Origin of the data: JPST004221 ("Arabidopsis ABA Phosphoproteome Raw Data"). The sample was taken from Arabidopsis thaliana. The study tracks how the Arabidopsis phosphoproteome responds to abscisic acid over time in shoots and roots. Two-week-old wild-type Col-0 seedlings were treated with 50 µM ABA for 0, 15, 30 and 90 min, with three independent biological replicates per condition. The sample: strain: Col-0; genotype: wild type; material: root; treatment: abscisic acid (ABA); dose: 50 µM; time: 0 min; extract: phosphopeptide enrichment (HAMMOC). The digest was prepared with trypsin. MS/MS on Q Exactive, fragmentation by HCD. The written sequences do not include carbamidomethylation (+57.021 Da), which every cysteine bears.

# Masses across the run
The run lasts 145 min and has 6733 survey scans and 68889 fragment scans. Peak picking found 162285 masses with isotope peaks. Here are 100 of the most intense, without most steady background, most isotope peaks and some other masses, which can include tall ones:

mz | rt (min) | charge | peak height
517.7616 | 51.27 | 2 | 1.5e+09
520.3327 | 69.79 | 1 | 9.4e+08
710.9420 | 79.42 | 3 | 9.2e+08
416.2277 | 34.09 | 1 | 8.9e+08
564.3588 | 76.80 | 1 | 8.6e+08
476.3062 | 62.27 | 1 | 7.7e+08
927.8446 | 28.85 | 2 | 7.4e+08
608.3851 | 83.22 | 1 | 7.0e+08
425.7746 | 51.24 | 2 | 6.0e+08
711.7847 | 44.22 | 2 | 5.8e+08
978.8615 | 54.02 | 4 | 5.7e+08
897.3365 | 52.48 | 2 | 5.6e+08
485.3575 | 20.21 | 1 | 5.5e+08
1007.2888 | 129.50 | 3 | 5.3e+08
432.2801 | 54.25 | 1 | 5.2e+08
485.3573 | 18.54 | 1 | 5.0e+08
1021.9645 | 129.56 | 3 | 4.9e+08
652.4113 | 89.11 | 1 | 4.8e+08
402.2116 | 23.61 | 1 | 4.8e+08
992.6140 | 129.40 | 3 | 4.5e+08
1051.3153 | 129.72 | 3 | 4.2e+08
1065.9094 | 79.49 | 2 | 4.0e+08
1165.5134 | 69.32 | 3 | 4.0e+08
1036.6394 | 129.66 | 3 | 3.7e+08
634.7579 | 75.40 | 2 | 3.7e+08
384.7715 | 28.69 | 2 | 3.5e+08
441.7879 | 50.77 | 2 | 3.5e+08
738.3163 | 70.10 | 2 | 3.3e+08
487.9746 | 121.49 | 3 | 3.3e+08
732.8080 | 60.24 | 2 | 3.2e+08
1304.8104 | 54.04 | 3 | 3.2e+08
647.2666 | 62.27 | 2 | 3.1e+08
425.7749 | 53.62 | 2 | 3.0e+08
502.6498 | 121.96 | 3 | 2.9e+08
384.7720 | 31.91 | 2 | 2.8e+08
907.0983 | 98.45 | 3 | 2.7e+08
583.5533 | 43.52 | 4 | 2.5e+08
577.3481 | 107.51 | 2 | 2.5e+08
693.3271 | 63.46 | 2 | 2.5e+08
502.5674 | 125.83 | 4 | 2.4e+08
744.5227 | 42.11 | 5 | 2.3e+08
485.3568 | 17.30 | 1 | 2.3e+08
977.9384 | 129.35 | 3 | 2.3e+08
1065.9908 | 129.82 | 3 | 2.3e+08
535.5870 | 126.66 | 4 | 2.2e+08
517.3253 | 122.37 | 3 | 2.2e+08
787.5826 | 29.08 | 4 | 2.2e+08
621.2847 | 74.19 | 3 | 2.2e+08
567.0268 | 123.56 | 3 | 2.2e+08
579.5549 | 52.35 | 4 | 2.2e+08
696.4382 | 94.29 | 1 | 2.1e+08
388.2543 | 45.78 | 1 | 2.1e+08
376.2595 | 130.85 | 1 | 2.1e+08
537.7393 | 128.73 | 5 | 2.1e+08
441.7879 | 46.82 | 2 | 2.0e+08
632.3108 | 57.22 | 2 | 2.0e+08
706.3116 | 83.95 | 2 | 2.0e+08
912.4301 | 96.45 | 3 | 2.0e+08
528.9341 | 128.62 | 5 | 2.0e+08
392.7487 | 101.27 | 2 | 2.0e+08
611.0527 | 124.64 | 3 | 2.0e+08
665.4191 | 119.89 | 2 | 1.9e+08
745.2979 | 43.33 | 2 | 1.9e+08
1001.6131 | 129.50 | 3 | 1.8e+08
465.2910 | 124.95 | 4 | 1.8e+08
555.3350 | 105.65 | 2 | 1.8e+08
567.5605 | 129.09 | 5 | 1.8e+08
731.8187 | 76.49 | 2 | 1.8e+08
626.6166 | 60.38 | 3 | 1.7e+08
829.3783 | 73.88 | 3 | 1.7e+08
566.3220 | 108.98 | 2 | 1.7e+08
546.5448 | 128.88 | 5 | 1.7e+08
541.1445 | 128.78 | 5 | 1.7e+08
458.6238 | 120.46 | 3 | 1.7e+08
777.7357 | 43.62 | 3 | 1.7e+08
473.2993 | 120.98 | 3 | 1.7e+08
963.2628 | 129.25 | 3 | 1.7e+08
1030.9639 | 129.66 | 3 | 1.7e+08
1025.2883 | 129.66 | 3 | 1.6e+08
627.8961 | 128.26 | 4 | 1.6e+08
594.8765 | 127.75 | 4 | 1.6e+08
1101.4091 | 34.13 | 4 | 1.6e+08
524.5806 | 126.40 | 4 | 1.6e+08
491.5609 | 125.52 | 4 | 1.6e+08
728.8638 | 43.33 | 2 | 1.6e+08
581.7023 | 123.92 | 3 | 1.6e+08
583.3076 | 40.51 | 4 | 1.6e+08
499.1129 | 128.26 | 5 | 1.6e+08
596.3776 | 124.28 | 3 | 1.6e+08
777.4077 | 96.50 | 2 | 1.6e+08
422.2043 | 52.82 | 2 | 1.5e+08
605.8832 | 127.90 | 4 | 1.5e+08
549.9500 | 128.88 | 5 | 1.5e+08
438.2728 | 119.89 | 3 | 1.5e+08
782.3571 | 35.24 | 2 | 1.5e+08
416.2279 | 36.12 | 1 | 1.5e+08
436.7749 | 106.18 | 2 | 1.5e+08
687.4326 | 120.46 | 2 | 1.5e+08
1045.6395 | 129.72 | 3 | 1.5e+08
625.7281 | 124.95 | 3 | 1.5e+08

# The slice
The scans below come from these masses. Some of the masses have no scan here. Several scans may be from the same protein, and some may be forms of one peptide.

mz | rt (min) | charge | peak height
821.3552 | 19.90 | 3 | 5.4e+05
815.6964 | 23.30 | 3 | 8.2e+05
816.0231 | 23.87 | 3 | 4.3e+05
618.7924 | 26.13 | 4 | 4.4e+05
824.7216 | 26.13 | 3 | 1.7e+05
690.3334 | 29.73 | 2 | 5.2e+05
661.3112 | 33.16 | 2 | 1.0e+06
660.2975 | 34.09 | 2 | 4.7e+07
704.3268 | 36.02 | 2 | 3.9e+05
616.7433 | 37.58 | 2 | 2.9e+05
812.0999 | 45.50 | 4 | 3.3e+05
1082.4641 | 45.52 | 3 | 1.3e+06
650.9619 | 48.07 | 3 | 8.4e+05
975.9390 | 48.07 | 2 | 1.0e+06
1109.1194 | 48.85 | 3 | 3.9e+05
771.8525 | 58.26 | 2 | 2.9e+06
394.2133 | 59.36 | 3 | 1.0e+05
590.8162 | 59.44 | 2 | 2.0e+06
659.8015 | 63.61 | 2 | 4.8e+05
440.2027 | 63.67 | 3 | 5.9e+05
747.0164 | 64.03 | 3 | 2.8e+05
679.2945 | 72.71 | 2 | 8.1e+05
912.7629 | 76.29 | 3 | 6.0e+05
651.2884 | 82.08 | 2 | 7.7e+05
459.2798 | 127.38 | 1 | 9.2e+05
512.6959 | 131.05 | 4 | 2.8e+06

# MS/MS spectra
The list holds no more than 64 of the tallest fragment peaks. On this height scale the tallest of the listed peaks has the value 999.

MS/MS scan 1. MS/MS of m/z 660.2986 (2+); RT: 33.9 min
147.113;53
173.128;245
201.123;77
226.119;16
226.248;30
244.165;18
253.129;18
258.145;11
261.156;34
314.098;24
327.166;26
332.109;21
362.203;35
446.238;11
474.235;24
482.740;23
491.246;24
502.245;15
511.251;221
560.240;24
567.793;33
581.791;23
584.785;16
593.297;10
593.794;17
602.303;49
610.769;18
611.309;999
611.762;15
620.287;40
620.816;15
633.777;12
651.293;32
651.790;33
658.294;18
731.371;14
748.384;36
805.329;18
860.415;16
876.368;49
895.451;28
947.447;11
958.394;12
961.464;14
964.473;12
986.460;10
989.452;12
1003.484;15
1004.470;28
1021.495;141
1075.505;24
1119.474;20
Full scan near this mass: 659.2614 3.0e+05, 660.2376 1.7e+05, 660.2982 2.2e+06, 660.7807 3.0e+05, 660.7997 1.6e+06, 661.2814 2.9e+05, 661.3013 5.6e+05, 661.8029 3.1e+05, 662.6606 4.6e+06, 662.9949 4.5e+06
Match: SLGS(ph)FKEETNK - 99%
Fragment annotation:
ion	m/z
parent-H3PO4++	611.309
a2	173.128
y9-H3PO4++	511.251
y9-H3PO4	1021.495
b2	201.123
y1	147.113
y5	620.287
y6	748.384
y3	362.203
y2	261.156
parent-NH3++	651.790
y10-H3PO4++	567.793
parent-H2O++	651.293
y7	895.451
b4-H3PO4	327.166
y9++	560.240
b10-H3PO4	1075.505
b5-H3PO4	474.235
y4	491.246
y8-H3PO4++	482.740
y9	1119.474
b8-H3PO4	860.415
b9-H3PO4	961.464
b7-H3PO4	731.371
y8-H3PO4	964.473
b8	958.394
b3	258.145

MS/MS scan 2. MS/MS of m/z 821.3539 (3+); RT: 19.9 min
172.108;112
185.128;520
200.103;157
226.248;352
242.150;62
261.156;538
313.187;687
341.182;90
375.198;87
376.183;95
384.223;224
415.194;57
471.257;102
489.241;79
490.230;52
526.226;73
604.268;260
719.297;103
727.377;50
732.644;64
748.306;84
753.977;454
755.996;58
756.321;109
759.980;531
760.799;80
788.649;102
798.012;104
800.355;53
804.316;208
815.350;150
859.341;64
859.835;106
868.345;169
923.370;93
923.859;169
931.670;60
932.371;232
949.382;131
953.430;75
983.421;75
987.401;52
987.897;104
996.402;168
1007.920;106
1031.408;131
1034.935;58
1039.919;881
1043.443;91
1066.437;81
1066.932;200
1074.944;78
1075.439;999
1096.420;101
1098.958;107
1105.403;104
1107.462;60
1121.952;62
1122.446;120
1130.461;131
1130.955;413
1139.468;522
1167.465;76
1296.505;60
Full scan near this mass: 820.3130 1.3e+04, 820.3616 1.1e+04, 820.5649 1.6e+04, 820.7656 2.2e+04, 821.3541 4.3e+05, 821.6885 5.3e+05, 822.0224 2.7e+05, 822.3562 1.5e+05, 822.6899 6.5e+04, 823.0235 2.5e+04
Match: AIQASQQQSSHEAM(ox)ETDN(deam)NNNK - 40% or AIQASQQQSSHEAM(ox)ETDNNN(deam)NK - 40% or AIQASQQQSSHEAM(ox)ETDNN(deam)NNK - 15%
Fragment annotation (first sequence):
ion	m/z
y19++	1075.439
y18++	1039.919
b3	313.187
y2	261.156
y20+++	759.980
y20++	1139.468
b2	185.128
y20-NH3++	1130.955
y5	604.268
y16++	932.371
b4	384.223
y14++	804.316
y19-NH3++	1066.932
y15++	868.345
y16-NH3++	923.859
y17++	996.402
int. QA	200.103
parent-H2O+++	815.350
y18-NH3++	1031.408
y20-H2O++	1130.461
y8	949.382
int. QA-CO	172.108
y15-NH3++	859.835
y18-CH4SO++	1007.920
y17-NH3++	987.897
y6	719.297
b5	471.257
y9	1096.420
y16-H2O++	923.370
y19-CH4SO++	1043.443
y3	375.198
y19-H2O++	1066.437
y13++	760.799
y4	489.241
y10	1167.465
y15-H2O++	859.341
int. IQ	242.150
y11	1296.505
y20-CH4SO++	1107.462
int. QASQ	415.194
b18++	987.401
b7	727.377

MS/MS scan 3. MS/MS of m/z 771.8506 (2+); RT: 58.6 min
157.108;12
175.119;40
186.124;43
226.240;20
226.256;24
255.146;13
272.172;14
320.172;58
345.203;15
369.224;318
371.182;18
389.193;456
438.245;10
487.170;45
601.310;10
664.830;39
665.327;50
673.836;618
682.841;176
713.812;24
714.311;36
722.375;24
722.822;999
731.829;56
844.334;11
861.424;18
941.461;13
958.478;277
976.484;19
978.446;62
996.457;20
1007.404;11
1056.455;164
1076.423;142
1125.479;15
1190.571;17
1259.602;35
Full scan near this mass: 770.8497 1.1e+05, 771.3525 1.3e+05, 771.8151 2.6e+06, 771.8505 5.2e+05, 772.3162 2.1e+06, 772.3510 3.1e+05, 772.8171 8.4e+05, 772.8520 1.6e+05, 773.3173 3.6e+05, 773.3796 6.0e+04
Match: GKS(ph)LTDEDLDELK - 85%
Fragment annotation:
ion	m/z
b2	186.124
y11-H3PO4	1259.602
y7	861.424
y10	1190.571
b3-H3PO4	255.146
b9-H3PO4	941.461

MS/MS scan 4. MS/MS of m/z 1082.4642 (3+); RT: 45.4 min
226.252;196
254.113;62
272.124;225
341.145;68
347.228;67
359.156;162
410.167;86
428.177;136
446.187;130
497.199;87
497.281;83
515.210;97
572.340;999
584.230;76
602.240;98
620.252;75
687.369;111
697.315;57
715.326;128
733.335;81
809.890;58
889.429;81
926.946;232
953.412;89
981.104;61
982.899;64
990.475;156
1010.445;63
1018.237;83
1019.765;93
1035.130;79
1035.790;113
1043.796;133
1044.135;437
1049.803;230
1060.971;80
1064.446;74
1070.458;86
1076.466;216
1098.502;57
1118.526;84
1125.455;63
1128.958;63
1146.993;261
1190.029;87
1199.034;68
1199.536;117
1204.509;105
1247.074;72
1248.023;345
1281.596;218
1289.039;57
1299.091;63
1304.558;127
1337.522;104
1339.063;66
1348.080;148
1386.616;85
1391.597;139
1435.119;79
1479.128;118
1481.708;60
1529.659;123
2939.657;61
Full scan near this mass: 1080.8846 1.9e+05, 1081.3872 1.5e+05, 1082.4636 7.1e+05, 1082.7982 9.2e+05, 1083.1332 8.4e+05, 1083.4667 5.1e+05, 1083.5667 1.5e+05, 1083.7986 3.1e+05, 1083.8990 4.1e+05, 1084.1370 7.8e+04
Match: STTSSSSLSDGDTS(ph)PHHTVYQTSDDPQTVK - 85% or STTSSSSLSDGDT(ph)SPHHTVYQTSDDPQTVK - 10%
Fragment annotation (first sequence):
ion	m/z
y5	572.340
y22++	1248.023
y20++	1146.993
y16++	926.946
parent-H3PO4+++	1049.803
b3-H2O	272.124
y11	1281.596
parent-H2O+++	1076.466
b4-H2O	359.156
y9	990.475
y24++	1348.080
y25++	1391.597
b5-H2O	446.187
y23++	1304.558
y22-H3PO4++ 13C	1199.536
y6	687.369
y21++	1204.509
b25++	1337.522
y28+++	1019.765
b10	953.412
y10	1118.526
y8	889.429
b8-H2O	733.335
y18++	1060.971
y26++	1435.119
b7-H2O	620.252
int. DPQ	341.145
y22-H3PO4++	1199.034
y3	347.228
y24-H2O++	1339.063
b19++	982.899
y24-H3PO4++	1299.091
b12	1125.455
y13	1481.708
y14++	809.890

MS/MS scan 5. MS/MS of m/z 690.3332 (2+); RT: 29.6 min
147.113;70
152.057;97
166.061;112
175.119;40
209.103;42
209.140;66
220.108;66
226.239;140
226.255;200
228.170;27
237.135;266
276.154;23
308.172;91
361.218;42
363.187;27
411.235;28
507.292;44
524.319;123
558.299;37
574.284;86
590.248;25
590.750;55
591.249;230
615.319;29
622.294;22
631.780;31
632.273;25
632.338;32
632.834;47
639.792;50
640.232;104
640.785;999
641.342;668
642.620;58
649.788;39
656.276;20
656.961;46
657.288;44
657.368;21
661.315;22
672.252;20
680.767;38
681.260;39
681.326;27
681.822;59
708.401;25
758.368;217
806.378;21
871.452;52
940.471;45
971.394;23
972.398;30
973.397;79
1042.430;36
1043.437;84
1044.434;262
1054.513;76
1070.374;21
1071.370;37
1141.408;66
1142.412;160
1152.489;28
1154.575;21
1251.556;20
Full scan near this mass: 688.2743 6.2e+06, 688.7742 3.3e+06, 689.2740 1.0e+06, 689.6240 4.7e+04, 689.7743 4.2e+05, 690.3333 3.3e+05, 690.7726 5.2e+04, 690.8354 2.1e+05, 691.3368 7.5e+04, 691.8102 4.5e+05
Match: KVNS(ph)LPSPNSEK - 99%
Fragment annotation:
ion	m/z
parent-H3PO4++	641.342
y7	758.368
b5-H3PO4	524.319
y5	574.284
y10-H3PO4	1054.513
y1	147.113
parent-NH3++	681.822
y8	871.452
y9-H3PO4	940.471
y10	1152.489
b4-H3PO4	411.235
y3	363.187
parent-H2O++	681.326
b2	228.170
b7-H3PO4	708.401
y2	276.154
b5	622.294
y6	661.315
b7	806.378
y11	1251.556

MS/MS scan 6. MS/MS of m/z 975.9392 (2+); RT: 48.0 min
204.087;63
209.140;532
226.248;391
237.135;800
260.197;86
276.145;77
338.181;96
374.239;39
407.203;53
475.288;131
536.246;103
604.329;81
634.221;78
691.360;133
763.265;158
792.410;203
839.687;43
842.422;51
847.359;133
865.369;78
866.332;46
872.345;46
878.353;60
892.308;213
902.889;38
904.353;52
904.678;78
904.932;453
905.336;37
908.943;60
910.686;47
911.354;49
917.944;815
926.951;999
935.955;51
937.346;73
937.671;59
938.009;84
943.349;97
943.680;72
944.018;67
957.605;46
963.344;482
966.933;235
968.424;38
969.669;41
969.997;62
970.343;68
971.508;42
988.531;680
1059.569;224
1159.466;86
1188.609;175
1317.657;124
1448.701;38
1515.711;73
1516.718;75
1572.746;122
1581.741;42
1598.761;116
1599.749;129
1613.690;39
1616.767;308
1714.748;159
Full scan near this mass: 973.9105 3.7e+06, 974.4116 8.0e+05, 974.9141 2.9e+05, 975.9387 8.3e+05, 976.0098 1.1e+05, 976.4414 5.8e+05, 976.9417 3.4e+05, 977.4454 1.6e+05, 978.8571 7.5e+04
Match: HVTS(ph)EEEAPVTSETNLK - 99%
Fragment annotation:
ion	m/z
parent-H3PO4++	926.951
b2	237.135
y9	988.531
a2	209.140
b8	963.344
y15-H3PO4	1616.767
parent-H2O++	966.933
y10	1059.569
b7	892.308
y7	792.410
y11	1188.609
y15	1714.748
b6	763.265
y6	691.360
y4	475.288
y12	1317.657
b5-H3PO4	536.246
b3	338.181
y2	260.197
b10	1159.466
y5	604.329
b5	634.221
b8-H3PO4	865.369
y14-H3PO4 13C	1516.718
y14-H3PO4	1515.711
b4-H3PO4	407.203
y9-NH3	971.508
y14	1613.690
y3	374.239
b16++	902.889

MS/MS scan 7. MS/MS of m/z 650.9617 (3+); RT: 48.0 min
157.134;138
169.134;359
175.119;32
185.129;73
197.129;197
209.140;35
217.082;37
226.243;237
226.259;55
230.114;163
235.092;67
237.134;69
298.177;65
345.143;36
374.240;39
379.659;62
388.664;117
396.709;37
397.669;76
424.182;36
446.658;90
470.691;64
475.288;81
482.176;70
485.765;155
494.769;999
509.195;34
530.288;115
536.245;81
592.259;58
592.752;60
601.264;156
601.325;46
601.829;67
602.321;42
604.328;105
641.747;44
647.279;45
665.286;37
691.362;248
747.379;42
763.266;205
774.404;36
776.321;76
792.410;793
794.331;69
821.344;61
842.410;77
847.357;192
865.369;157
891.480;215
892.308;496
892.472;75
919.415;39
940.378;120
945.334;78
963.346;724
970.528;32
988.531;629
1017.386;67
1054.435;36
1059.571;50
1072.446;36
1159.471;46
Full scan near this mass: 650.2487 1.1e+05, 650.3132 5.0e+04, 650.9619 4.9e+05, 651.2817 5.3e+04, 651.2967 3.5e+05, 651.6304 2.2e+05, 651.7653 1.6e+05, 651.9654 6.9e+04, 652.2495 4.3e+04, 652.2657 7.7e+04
The same neutral mass as scan 6, at another charge and at about the same time. The peaks in common include scan 6's b10, y3, y4, y5, y6, y7, y9 and y10.
Match: HVTS(ph)EEEAPVTSETNLK - 60% or HVT(ph)SEEEAPVTSETNLK - 40%
Fragment annotation (first sequence):
ion	m/z
y9++	494.769
y7	792.410
b8	963.346
y9	988.531
b7	892.308
int. PV-CO	169.134
y6	691.362
y8	891.480
b6	763.266
int. PV	197.129
b8-H3PO4	865.369
y9-H2O++	485.765
y10++	530.288
y5	604.328
b7++	446.658
y4	475.288
b5-H3PO4	536.245
b8-H2O	945.334
b7-H3PO4++	397.669
b8++	482.176
b2	237.134
b7-H3PO4	794.331
int. PVT	298.177
y10	1059.571
b10	1159.471
y3	374.240
int. SE	217.082
y7++	396.709
b6-H3PO4	665.286
y7-H2O	774.404
int. ETN	345.143
a2	209.140
y9-H2O	970.528

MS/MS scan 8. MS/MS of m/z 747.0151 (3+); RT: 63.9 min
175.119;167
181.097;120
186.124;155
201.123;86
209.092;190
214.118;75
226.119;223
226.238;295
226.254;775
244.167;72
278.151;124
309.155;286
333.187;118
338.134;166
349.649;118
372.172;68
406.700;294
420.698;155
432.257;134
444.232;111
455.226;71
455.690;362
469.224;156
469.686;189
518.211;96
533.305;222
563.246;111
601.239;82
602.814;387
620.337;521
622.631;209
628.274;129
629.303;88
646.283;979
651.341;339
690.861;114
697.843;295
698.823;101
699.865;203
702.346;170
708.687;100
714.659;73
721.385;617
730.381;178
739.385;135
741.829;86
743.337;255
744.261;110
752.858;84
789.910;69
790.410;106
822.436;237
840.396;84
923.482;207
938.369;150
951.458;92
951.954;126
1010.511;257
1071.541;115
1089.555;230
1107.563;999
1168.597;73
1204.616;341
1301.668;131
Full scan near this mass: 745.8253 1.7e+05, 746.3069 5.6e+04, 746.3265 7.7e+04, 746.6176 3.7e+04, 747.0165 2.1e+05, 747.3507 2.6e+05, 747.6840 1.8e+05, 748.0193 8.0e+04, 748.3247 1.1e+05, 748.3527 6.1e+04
Match: (pyro)-QPEPQT(ph)PPPPPSTTTSTVASR - 99%
Fragment annotation:
ion	m/z
y11	1107.563
b6-H3PO4	646.283
y7	721.385
y6	620.337
y12++	602.814
y12	1204.616
y13++	651.341
y10	1010.511
b7-H3PO4	743.337
y8	822.436
y11-H2O	1089.555
int. PQ	226.119
y5	533.305
y9	923.482
y14++	699.865
b2	209.092
y1	175.119
b3	338.134
b8	938.369
y15-H2O++	739.385
y4	432.257
y13	1301.668
y18++ 13C	951.954
a2	181.097
y3	333.187
y14-H2O++	690.861
b5	563.246
b6	744.261
y16-H3PO4++ 13C	790.410
y18++	951.458
int. TV	201.123
b8-H3PO4	840.396
int. PQT(ph)PP	601.239
y16-H3PO4++	789.910

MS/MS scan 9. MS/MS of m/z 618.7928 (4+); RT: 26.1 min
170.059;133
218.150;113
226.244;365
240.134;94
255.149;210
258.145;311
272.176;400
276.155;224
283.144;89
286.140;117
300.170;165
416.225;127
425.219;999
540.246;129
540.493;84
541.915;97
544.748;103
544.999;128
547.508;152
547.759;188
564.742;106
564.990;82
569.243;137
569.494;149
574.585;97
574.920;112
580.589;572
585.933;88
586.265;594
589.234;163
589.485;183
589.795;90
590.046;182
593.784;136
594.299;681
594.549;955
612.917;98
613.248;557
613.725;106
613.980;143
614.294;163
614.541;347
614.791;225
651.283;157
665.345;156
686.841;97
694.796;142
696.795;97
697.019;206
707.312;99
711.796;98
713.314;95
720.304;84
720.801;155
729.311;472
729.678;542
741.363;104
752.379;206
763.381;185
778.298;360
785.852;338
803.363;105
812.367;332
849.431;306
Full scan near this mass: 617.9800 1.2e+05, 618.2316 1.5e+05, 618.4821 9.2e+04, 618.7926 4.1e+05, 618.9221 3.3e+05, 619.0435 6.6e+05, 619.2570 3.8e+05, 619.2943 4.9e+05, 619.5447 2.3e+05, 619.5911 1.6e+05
Match: (ac)-SGVPKRS(ph)HEEGVTHPSSSSSVAK - 85%
Fragment annotation:
ion	m/z
y9++	425.219
parent-H3PO4++++ 13C	594.549
parent-H3PO4++++	594.299
y20+++	729.678
parent-NH3++++	614.541
b14++	812.367
a3	258.145
y9	849.431
parent-NH3++++ 13C	614.791
y8	752.379
y20++++ 13C	547.759
b14-H3PO4++	763.381
parent-H2O++++	614.294
y7	665.345
y20++++	547.508
b3	286.140
y2	218.150
b14-H2O++	803.363
b14+++	541.915
y14++	686.841

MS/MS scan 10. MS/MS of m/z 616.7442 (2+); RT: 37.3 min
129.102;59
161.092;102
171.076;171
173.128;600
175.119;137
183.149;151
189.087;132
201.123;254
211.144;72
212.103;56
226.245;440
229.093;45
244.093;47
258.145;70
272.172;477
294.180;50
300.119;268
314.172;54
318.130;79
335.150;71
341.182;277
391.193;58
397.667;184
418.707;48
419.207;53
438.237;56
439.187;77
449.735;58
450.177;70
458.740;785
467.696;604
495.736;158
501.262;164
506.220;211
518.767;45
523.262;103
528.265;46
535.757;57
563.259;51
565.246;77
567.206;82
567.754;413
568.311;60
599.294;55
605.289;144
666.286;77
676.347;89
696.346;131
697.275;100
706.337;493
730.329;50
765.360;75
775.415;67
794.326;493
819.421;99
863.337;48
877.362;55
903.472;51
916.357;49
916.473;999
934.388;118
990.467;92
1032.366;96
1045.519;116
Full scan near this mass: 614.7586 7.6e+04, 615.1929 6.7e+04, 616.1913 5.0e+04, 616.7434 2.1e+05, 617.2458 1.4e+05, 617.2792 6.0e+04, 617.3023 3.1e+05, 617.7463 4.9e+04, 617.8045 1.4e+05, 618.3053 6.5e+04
Match: SIGT(ph)PPM(ox)T(ph)PR - 99%
Fragment annotation:
ion	m/z
y8-H3PO4++	467.696
a2	173.128
y6	794.326
y2	272.172
parent-H3PO4++	567.754
b4-H3PO4	341.182
b2	201.123
y6++	397.667
y1	175.119
y6-H3PO4	696.346
y8-H3PO4	934.388
y5	697.275
y8	1032.366
y7-H3PO4++	439.187
b3	258.145
b5-H3PO4	438.237
y7-H3PO4	877.362
y5-H3PO4	599.294
y6-CH4SO	730.329
b8-H3PO4	863.337
Likely interfering peptide: TSEPITVDTDR, charge 2, m/z 617.30; its peaks: b2 189.087, b3 318.130, y3 391.193, y4 506.220, b5 528.265, y5 605.289, y6 706.337, y7 819.421, y8 916.473, y9 1045.519

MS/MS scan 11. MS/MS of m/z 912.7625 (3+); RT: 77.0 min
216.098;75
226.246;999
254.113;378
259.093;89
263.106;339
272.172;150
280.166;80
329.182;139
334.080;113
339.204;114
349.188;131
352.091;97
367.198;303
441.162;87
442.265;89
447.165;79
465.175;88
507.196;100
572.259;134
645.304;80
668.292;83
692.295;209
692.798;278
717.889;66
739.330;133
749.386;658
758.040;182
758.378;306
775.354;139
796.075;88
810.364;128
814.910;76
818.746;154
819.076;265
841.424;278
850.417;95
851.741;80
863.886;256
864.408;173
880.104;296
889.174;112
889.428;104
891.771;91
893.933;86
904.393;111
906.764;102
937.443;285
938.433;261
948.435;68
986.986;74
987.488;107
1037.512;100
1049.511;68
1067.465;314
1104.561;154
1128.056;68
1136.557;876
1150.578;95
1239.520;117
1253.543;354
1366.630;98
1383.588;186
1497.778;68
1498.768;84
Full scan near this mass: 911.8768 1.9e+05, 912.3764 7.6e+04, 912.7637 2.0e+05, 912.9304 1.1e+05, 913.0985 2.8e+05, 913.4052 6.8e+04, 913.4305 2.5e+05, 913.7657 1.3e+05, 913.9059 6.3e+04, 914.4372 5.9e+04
Match: S(ph)PSLPTTVSSSDPHLTHAPVPM(ox)EPR - 95%
Fragment annotation:
ion	m/z
y21++	1136.557
y13++	749.386
b3-H3PO4	254.113
b4-H3PO4	367.198
parent-H3PO4+++	880.104
y17++	937.443
y7	841.424
y21-CH4SO++	1104.561
y2	272.172
b12	1239.520
b3-H2O	334.080
y18++ 13C	987.488
parent-H2O+++	906.764
y19++	1037.512
b3	352.091
y10	1150.578
y15++	850.417
b4	465.175
y16++	893.933
y5	645.304
b4-H2O	447.165
y18++	986.986
y13	1497.778
y9	1049.511
b18++	948.435
y21-NH3++	1128.056

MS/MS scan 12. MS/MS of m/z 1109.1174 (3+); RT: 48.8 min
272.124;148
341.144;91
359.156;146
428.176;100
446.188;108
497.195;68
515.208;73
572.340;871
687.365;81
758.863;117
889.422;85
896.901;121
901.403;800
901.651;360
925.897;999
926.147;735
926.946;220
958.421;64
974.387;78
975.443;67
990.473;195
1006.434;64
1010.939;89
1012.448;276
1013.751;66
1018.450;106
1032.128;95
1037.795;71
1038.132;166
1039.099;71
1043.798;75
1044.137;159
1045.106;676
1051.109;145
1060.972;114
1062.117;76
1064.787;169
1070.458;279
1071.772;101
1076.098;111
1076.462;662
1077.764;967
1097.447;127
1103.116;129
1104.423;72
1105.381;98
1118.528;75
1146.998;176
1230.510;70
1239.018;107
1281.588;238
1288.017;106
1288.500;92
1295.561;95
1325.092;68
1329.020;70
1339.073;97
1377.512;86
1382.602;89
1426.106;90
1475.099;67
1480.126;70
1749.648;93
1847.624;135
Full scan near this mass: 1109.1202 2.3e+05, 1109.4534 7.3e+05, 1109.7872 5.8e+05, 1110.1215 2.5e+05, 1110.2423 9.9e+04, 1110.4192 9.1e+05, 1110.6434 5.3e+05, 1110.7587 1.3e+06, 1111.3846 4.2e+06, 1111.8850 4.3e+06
Compared with scan 4, the neutral mass is about 79.96 Da heavier. Shared peaks include that scan's y6, y8, y9, y10, y11, y16++, y18++ and y20++. Moved by the same mass, divided by the ion's charge: that scan's b25++ to 1377.512, y22++ to 1288.017, y26++ to 1475.099.
Match: STTSSSSLS(ph)DGDTS(ph)PHHTVYQTSDDPQTVK - 75% or STTSSSSLS(ph)DGDT(ph)SPHHTVYQTSDDPQTVK - 10%
Fragment annotation (first sequence):
ion	m/z
y5	572.340
parent-H3PO4+++	1076.462
y11	1281.588
y16++	926.946
y9	990.473
y20++	1146.998
b3-H2O	272.124
b4-H2O	359.156
parent-H2O+++	1103.116
y18++	1060.972
b5-H2O	446.188
y22-H3PO4++	1239.018
y22++	1288.017
y24-H3PO4++	1339.073
y23-H3PO4++	1295.561
int. DPQ	341.144
y26-H3PO4++	1426.106
y25-H3PO4++	1382.602
b25++	1377.512
y8	889.422
y6	687.365
y10	1118.528
b20++	1104.423
y26++	1475.099

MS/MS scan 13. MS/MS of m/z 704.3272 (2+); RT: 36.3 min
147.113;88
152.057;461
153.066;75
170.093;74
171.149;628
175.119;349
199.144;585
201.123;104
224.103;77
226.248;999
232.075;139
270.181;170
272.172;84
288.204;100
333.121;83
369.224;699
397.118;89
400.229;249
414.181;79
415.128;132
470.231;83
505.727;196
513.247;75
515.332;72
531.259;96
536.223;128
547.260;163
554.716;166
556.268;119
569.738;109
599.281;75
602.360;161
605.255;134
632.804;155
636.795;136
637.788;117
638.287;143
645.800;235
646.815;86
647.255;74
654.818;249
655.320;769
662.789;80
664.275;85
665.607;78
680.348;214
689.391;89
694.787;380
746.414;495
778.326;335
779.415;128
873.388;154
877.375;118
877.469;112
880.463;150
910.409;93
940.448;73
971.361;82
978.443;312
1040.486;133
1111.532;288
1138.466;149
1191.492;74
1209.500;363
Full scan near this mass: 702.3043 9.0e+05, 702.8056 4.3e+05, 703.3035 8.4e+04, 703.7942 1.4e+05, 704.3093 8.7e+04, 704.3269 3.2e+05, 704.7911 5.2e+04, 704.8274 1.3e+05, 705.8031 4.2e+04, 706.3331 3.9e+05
Match: VVACTVNQS(ph)PPR - 99%
Fragment annotation:
ion	m/z
y3	369.224
a2	171.149
b2	199.144
y10	1209.500
y1	175.119
y6	778.326
y8	978.443
y10-H3PO4	1111.532
y6-H3PO4	680.348
b3	270.181
y8-H3PO4	880.463
y9	1138.466
int. AC	232.075
y10++	605.255
y9-H3PO4	1040.486
y7-H3PO4	779.415
y4	536.223
y10-H3PO4++	556.268
y9++	569.738
int. TV	201.123
b5	531.259
y5	664.275
y2	272.172
int. ACT	333.121
b5-H2O	513.247
y10-H2O	1191.492
y5-NH3	647.255

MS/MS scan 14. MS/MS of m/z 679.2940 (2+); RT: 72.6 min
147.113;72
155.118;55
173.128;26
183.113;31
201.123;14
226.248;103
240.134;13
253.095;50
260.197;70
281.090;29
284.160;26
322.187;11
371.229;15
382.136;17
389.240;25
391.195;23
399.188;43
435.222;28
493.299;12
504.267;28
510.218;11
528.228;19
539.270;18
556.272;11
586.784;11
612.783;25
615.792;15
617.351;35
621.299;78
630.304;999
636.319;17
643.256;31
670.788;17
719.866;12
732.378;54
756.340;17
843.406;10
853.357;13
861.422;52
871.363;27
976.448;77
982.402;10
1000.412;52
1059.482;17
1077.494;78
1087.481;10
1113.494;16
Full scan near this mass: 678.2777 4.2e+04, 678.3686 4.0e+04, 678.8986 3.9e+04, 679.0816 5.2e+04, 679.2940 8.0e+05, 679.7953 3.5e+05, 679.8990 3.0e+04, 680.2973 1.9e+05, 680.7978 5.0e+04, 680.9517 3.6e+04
Match: S(ph)LTDEDLDELK - 98%
Fragment annotation:
ion	m/z
parent-H3PO4++	630.304
y9	1077.494
y8	976.448
y1	147.113
y2	260.197
y6	732.378
y7	861.422
b9-H3PO4	1000.412
a2	253.095
b4-H3PO4	399.188
y5	617.351
b6-H3PO4	643.256
b2-H3PO4	183.113
b2	281.090
y4	504.267
b8-H3PO4	871.363
b3-H3PO4	284.160
y3	389.240
b5-H3PO4	528.228
b3	382.136
b7-H3PO4	756.340
y9-H2O	1059.482
b10-H3PO4	1113.494
y3-H2O	371.229
y10-H2O++	586.784
y7-H2O	843.406

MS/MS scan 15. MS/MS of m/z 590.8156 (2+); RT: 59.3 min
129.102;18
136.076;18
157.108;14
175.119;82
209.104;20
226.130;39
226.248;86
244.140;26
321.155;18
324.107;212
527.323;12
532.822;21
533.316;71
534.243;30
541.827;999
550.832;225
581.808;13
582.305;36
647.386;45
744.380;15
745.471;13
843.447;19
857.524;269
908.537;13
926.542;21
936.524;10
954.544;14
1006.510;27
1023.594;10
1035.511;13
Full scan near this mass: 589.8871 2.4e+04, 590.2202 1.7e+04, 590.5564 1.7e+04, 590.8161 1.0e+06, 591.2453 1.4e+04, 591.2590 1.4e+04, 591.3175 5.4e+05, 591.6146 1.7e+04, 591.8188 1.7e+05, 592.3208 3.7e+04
Match: RS(ph)PLPLVYR - 99%
Fragment annotation:
ion	m/z
parent-H3PO4++	541.827
y7	857.524
b2	324.107
y1	175.119
b5-H3PO4	533.316
y5	647.386
b2-H3PO4	226.130
parent-NH3++	582.305
b4	534.243
b8	1006.510
y8-H3PO4	926.542
b7	843.447
y2-NH3	321.155
imm. Y	136.076
b6	744.380
y1-H2O	157.108
b8-H3PO4	908.537
parent-H2O++	581.808
b7-H3PO4	745.471

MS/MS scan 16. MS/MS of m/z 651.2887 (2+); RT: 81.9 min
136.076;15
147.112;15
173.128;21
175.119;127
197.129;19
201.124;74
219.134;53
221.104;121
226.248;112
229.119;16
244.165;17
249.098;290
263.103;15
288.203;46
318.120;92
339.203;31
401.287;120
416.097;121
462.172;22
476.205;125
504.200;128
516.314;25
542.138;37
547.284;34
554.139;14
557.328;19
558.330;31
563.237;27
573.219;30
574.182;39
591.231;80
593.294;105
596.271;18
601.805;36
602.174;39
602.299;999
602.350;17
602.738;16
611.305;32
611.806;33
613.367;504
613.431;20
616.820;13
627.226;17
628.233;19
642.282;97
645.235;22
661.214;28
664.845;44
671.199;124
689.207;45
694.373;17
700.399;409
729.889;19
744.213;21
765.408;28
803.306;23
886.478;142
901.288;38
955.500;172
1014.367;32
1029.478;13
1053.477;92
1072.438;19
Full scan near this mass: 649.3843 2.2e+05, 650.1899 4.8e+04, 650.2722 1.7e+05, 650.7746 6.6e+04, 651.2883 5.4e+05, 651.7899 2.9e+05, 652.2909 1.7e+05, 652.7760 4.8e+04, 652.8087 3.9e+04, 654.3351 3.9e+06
Match: (pyro)-QHS(ph)WSPDLIR - 99%
Fragment annotation:
ion	m/z
parent-H3PO4++	602.299
y5	613.367
y6	700.399
b2	249.098
y8-H3PO4	955.500
y7	886.478
b4-H3PO4	504.200
y1	175.119
b5-H2O	671.199
a2	221.104
b3	416.097
y3	401.287
parent-H2O++	642.282
b3-H3PO4	318.120
y8	1053.477
b5-H3PO4	591.231
int. DL-CO	201.124
y2	288.203
b5	689.207
b4	602.174
a4	574.182
b7	901.288
b8	1014.367
a5	661.214
y4	516.314
b7-H3PO4	803.306
int. DL	229.119
b9-H3PO4	1029.478

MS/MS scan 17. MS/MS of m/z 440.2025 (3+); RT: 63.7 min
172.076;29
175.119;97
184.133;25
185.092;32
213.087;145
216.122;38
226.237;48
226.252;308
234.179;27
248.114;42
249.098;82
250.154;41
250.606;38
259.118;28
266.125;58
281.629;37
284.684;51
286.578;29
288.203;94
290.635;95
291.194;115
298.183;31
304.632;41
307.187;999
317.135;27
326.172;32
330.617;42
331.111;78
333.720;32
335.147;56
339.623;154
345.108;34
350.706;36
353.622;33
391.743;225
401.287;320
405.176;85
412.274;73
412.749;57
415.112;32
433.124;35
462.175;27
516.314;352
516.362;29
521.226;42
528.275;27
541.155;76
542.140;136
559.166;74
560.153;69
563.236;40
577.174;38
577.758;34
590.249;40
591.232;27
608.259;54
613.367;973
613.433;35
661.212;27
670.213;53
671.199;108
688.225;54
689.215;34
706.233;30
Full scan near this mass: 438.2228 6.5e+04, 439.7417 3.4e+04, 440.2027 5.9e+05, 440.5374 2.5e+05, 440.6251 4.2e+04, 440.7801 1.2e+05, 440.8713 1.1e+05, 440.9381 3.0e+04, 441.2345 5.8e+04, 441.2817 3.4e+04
Relative to scan 16, the neutral mass is about 17.02 Da heavier. Recurring here: that scan's y1, y2, y3, y4 and y5. Moved by the same mass: that scan's b2 to 266.125, b3 to 433.124, b5 to 706.233.
Match: QHS(ph)WSPDLIR - 99%
Fragment annotation:
ion	m/z
y5++	307.187
y5	613.367
y4	516.314
y3	401.287
int. PD	213.087
y1	175.119
y2	288.203
b2-NH3	249.098
b2	266.125
b3-H3PO4	335.147
b5-H2O	688.225
b5-H3PO4	608.259
b4-H3PO4	521.226
b2-H2O	248.114
b5-H3PO4++	304.632
y6++	350.706
b3	433.124
b5-NH3	689.215
b5-NH3++	345.108
b5++	353.622
int. SP	185.092
b3-H2O	415.112
int. PDL	326.172
y5-H2O++	298.183
b5	706.233

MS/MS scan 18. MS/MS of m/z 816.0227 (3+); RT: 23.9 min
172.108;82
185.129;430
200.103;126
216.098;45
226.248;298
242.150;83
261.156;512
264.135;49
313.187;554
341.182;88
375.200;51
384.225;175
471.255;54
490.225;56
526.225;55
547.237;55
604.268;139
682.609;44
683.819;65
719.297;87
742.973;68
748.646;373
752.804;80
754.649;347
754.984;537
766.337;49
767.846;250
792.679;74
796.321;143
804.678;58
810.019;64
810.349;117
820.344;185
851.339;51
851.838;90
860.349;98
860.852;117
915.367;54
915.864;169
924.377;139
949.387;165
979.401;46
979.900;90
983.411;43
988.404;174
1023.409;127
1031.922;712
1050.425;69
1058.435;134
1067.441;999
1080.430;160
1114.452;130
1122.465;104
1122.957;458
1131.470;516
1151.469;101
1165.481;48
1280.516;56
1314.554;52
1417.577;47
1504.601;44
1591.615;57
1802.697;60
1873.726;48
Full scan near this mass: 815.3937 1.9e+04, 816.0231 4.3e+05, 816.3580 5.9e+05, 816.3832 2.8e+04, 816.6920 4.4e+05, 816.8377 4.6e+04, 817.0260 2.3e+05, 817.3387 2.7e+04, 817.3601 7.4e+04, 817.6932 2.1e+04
Match: AIQASQQQSSHEAMETDNN(deam)NNK - 70% or AIQASQQQSSHEAMETDNNN(deam)NK - 20%
Fragment annotation (first sequence):
ion	m/z
y19++	1067.441
y18++	1031.922
b3	313.187
y20+++ 13C	754.984
y20++	1131.470
y2	261.156
y20-NH3++	1122.957
b2	185.129
y20+++	754.649
y7	820.344
b4	384.225
y17++	988.404
y16-NH3++	915.864
y8	949.387
y9	1080.430
y14++	796.321
y16++	924.377
y5	604.268
y19-H2O++	1058.435
y18-NH3++	1023.409
int. QA	200.103
parent-NH3+++	810.349
y15++ 13C	860.852
y20-H2O++	1122.465
y10	1151.469
y15++	860.349
y17-NH3++	979.900
y15-NH3++	851.838
y6	719.297
int. IQ	242.150
int. QA-CO	172.108
y13++	752.804
b13++	683.819
parent-H2O+++	810.019
y14	1591.615
y4	490.225
y11	1280.516
y16-H2O++	915.367
b5	471.255
y15-H2O++	851.339
y3	375.200
y12	1417.577
y17-H2O++	979.401
int. SQ	216.098
y13	1504.601

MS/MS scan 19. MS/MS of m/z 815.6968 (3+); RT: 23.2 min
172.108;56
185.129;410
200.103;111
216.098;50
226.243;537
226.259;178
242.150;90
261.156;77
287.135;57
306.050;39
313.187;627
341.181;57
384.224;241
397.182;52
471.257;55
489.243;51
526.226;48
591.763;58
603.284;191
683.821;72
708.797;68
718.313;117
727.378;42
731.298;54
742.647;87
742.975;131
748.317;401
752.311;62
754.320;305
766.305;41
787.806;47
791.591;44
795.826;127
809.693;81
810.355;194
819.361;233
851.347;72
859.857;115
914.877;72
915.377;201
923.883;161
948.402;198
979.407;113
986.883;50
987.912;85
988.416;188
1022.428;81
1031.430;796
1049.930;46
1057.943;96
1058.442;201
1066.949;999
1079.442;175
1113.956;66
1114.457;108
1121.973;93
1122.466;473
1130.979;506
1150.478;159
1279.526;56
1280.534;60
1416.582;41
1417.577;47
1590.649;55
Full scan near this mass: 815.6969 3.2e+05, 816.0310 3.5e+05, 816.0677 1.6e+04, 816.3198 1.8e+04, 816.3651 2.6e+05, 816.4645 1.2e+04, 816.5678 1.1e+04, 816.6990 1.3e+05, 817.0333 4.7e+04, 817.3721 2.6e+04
Match: AIQASQQQSSHEAMETDNNNNK - 99%
Fragment annotation:
ion	m/z
y19++	1066.949
y18++	1031.430
b3	313.187
y20++	1130.979
y20-NH3++	1122.466
b2	185.129
y20+++	754.320
b4	384.224
y7	819.361
y16-NH3++	915.377
y19-NH3++	1058.442
y8	948.402
y5	603.284
y17++ 13C	988.416
y9	1079.442
y16++	923.883
y10	1150.478
y14++	795.826
y6	718.313
y15++	859.857
y17-NH3++	979.407
int. QA	200.103
y19-H2O++	1057.943
y20-H2O++	1121.973
int. IQ	242.150
y17++	987.912
parent-H2O+++	809.693
y18-H2O++	1022.428
y2	261.156
y16-H2O++	914.877
b13++	683.821
y15-NH3++	851.347
y12++	708.797
y13++	752.311
y11 13C	1280.534
int. QAS	287.135
int. QA-CO	172.108
y11	1279.526
y14	1590.649
b5	471.257
y4	489.243
int. SQ	216.098
y12 13C	1417.577
b7	727.378
y12	1416.582

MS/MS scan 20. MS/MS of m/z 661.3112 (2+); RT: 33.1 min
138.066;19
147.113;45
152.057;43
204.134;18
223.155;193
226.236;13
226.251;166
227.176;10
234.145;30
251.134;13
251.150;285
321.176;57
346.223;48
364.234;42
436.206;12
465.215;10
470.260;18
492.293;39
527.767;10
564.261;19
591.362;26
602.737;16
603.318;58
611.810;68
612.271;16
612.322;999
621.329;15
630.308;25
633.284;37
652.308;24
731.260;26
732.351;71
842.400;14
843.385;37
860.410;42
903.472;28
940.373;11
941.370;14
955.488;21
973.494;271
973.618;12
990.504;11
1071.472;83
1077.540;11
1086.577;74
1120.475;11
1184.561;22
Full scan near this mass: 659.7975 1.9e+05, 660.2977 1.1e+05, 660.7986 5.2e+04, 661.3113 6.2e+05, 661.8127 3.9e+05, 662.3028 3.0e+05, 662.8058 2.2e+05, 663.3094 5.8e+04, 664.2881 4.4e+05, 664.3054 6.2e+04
Match: HLLQVS(ph)QDSSK - 99%
Fragment annotation:
ion	m/z
parent-H3PO4++	612.322
b2	251.150
y9-H3PO4	973.494
a2	223.155
y9	1071.472
y10-H3PO4	1086.577
y7-H3PO4	732.351
y3	321.176
b3-H2O	346.223
y1	147.113
y8-H3PO4	860.410
b3	364.234
b4	492.293
y6-H3PO4	633.284
y2	234.145
b8-H3PO4	903.472
b5	591.362
y6	731.260
parent-H2O++	652.308
y10	1184.561
y5	564.261
y8-NH3	941.370
y4	436.206
b10-H3PO4	1077.540
b9-H3PO4	990.504
y8-H2O	940.373
int. LL	227.176

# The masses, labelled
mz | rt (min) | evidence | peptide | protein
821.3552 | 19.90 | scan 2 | AIQASQQQSSHEAM(ox)ETDN(deam)NNNK (site uncertain) | hypothetical protein (A0A7G2F6T4)
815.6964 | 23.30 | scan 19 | AIQASQQQSSHEAMETDNNNNK | hypothetical protein (A0A7G2F6T4)
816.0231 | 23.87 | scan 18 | AIQASQQQSSHEAMETDNN(deam)NNK (site uncertain) | hypothetical protein (A0A7G2F6T4)
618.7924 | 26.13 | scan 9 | (ac)-SGVPKRS(ph)HEEGVTHPSSSSSVAK | hypothetical protein (A0A7G2F6T4)
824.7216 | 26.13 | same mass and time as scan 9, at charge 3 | (ac)-SGVPKRS(ph)HEEGVTHPSSSSSVAK | hypothetical protein (A0A7G2F6T4)
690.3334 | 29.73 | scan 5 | KVNS(ph)LPSPNSEK | Reticulon-like protein (A0A7G2FGZ8)
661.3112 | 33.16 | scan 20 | HLLQVS(ph)QDSSK | PATL5
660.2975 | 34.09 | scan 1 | SLGS(ph)FKEETNK | PATL5
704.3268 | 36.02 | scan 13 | VVACTVNQS(ph)PPR | Uncharacterized protein At3g50350 (Q67XU8)
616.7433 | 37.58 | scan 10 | SIGT(ph)PPM(ox)T(ph)PR | Reticulon-like protein (A0A7G2FGZ8)
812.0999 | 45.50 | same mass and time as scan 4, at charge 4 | STTSSSSLSDGDTS(ph)PHHTVYQTSDDPQTVK (site uncertain) | Uncharacterized protein At3g50350 (Q67XU8)
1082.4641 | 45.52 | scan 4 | STTSSSSLSDGDTS(ph)PHHTVYQTSDDPQTVK (site uncertain) | Uncharacterized protein At3g50350 (Q67XU8)
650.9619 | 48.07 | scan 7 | HVTS(ph)EEEAPVTSETNLK (site uncertain) | PATL5
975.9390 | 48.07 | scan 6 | HVTS(ph)EEEAPVTSETNLK | PATL5
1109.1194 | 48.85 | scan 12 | STTSSSSLS(ph)DGDTS(ph)PHHTVYQTSDDPQTVK (site uncertain) | Uncharacterized protein At3g50350 (Q67XU8)
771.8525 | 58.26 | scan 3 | GKS(ph)LTDEDLDELK | Uncharacterized protein At3g50350 (Q67XU8)
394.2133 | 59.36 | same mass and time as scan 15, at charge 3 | RS(ph)PLPLVYR | hypothetical protein (A0A7G2F6T4)
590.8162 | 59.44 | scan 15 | RS(ph)PLPLVYR | hypothetical protein (A0A7G2F6T4)
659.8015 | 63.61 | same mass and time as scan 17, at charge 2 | QHS(ph)WSPDLIR | Uncharacterized protein At3g50350 (Q67XU8)
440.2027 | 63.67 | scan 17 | QHS(ph)WSPDLIR | Uncharacterized protein At3g50350 (Q67XU8)
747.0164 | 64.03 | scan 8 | (pyro)-QPEPQT(ph)PPPPPSTTTSTVASR | PATL5
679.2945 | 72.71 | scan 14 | S(ph)LTDEDLDELK | Uncharacterized protein At3g50350 (Q67XU8)
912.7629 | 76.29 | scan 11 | S(ph)PSLPTTVSSSDPHLTHAPVPM(ox)EPR | hypothetical protein (A0A7G2F6T4)
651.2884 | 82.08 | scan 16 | (pyro)-QHS(ph)WSPDLIR | Uncharacterized protein At3g50350 (Q67XU8)
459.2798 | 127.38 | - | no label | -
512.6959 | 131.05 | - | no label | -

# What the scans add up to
- Scans 1, 6, 7, 8 and 20: 4 peptides of Patellin-5 (PATL5, Q9M0R2). These scans cover residues 30-46, 243-263, 287-297 and 314-324 of its 668 residues.
- Scans 2, 9, 11, 15, 18 and 19: 4 peptides of hypothetical protein (AT9943_LOCUS18664, A0A7G2F6T4). These scans cover residues 2-24, 118-151 and 813-834 of its 966 residues.
- Scans 3, 4, 12, 13, 14, 16 and 17: 5 peptides of Uncharacterized protein At3g50350 (At3g50350, Q67XU8). These scans cover residues 48-57, 76-88, 132-161 and 170-181 of its 181 residues.
- Scans 5 and 10: 2 peptides of Reticulon-like protein (AT9943_LOCUS22468, A0A7G2FGZ8). These scans cover residues 73-82 and 145-156 of its 1099 residues.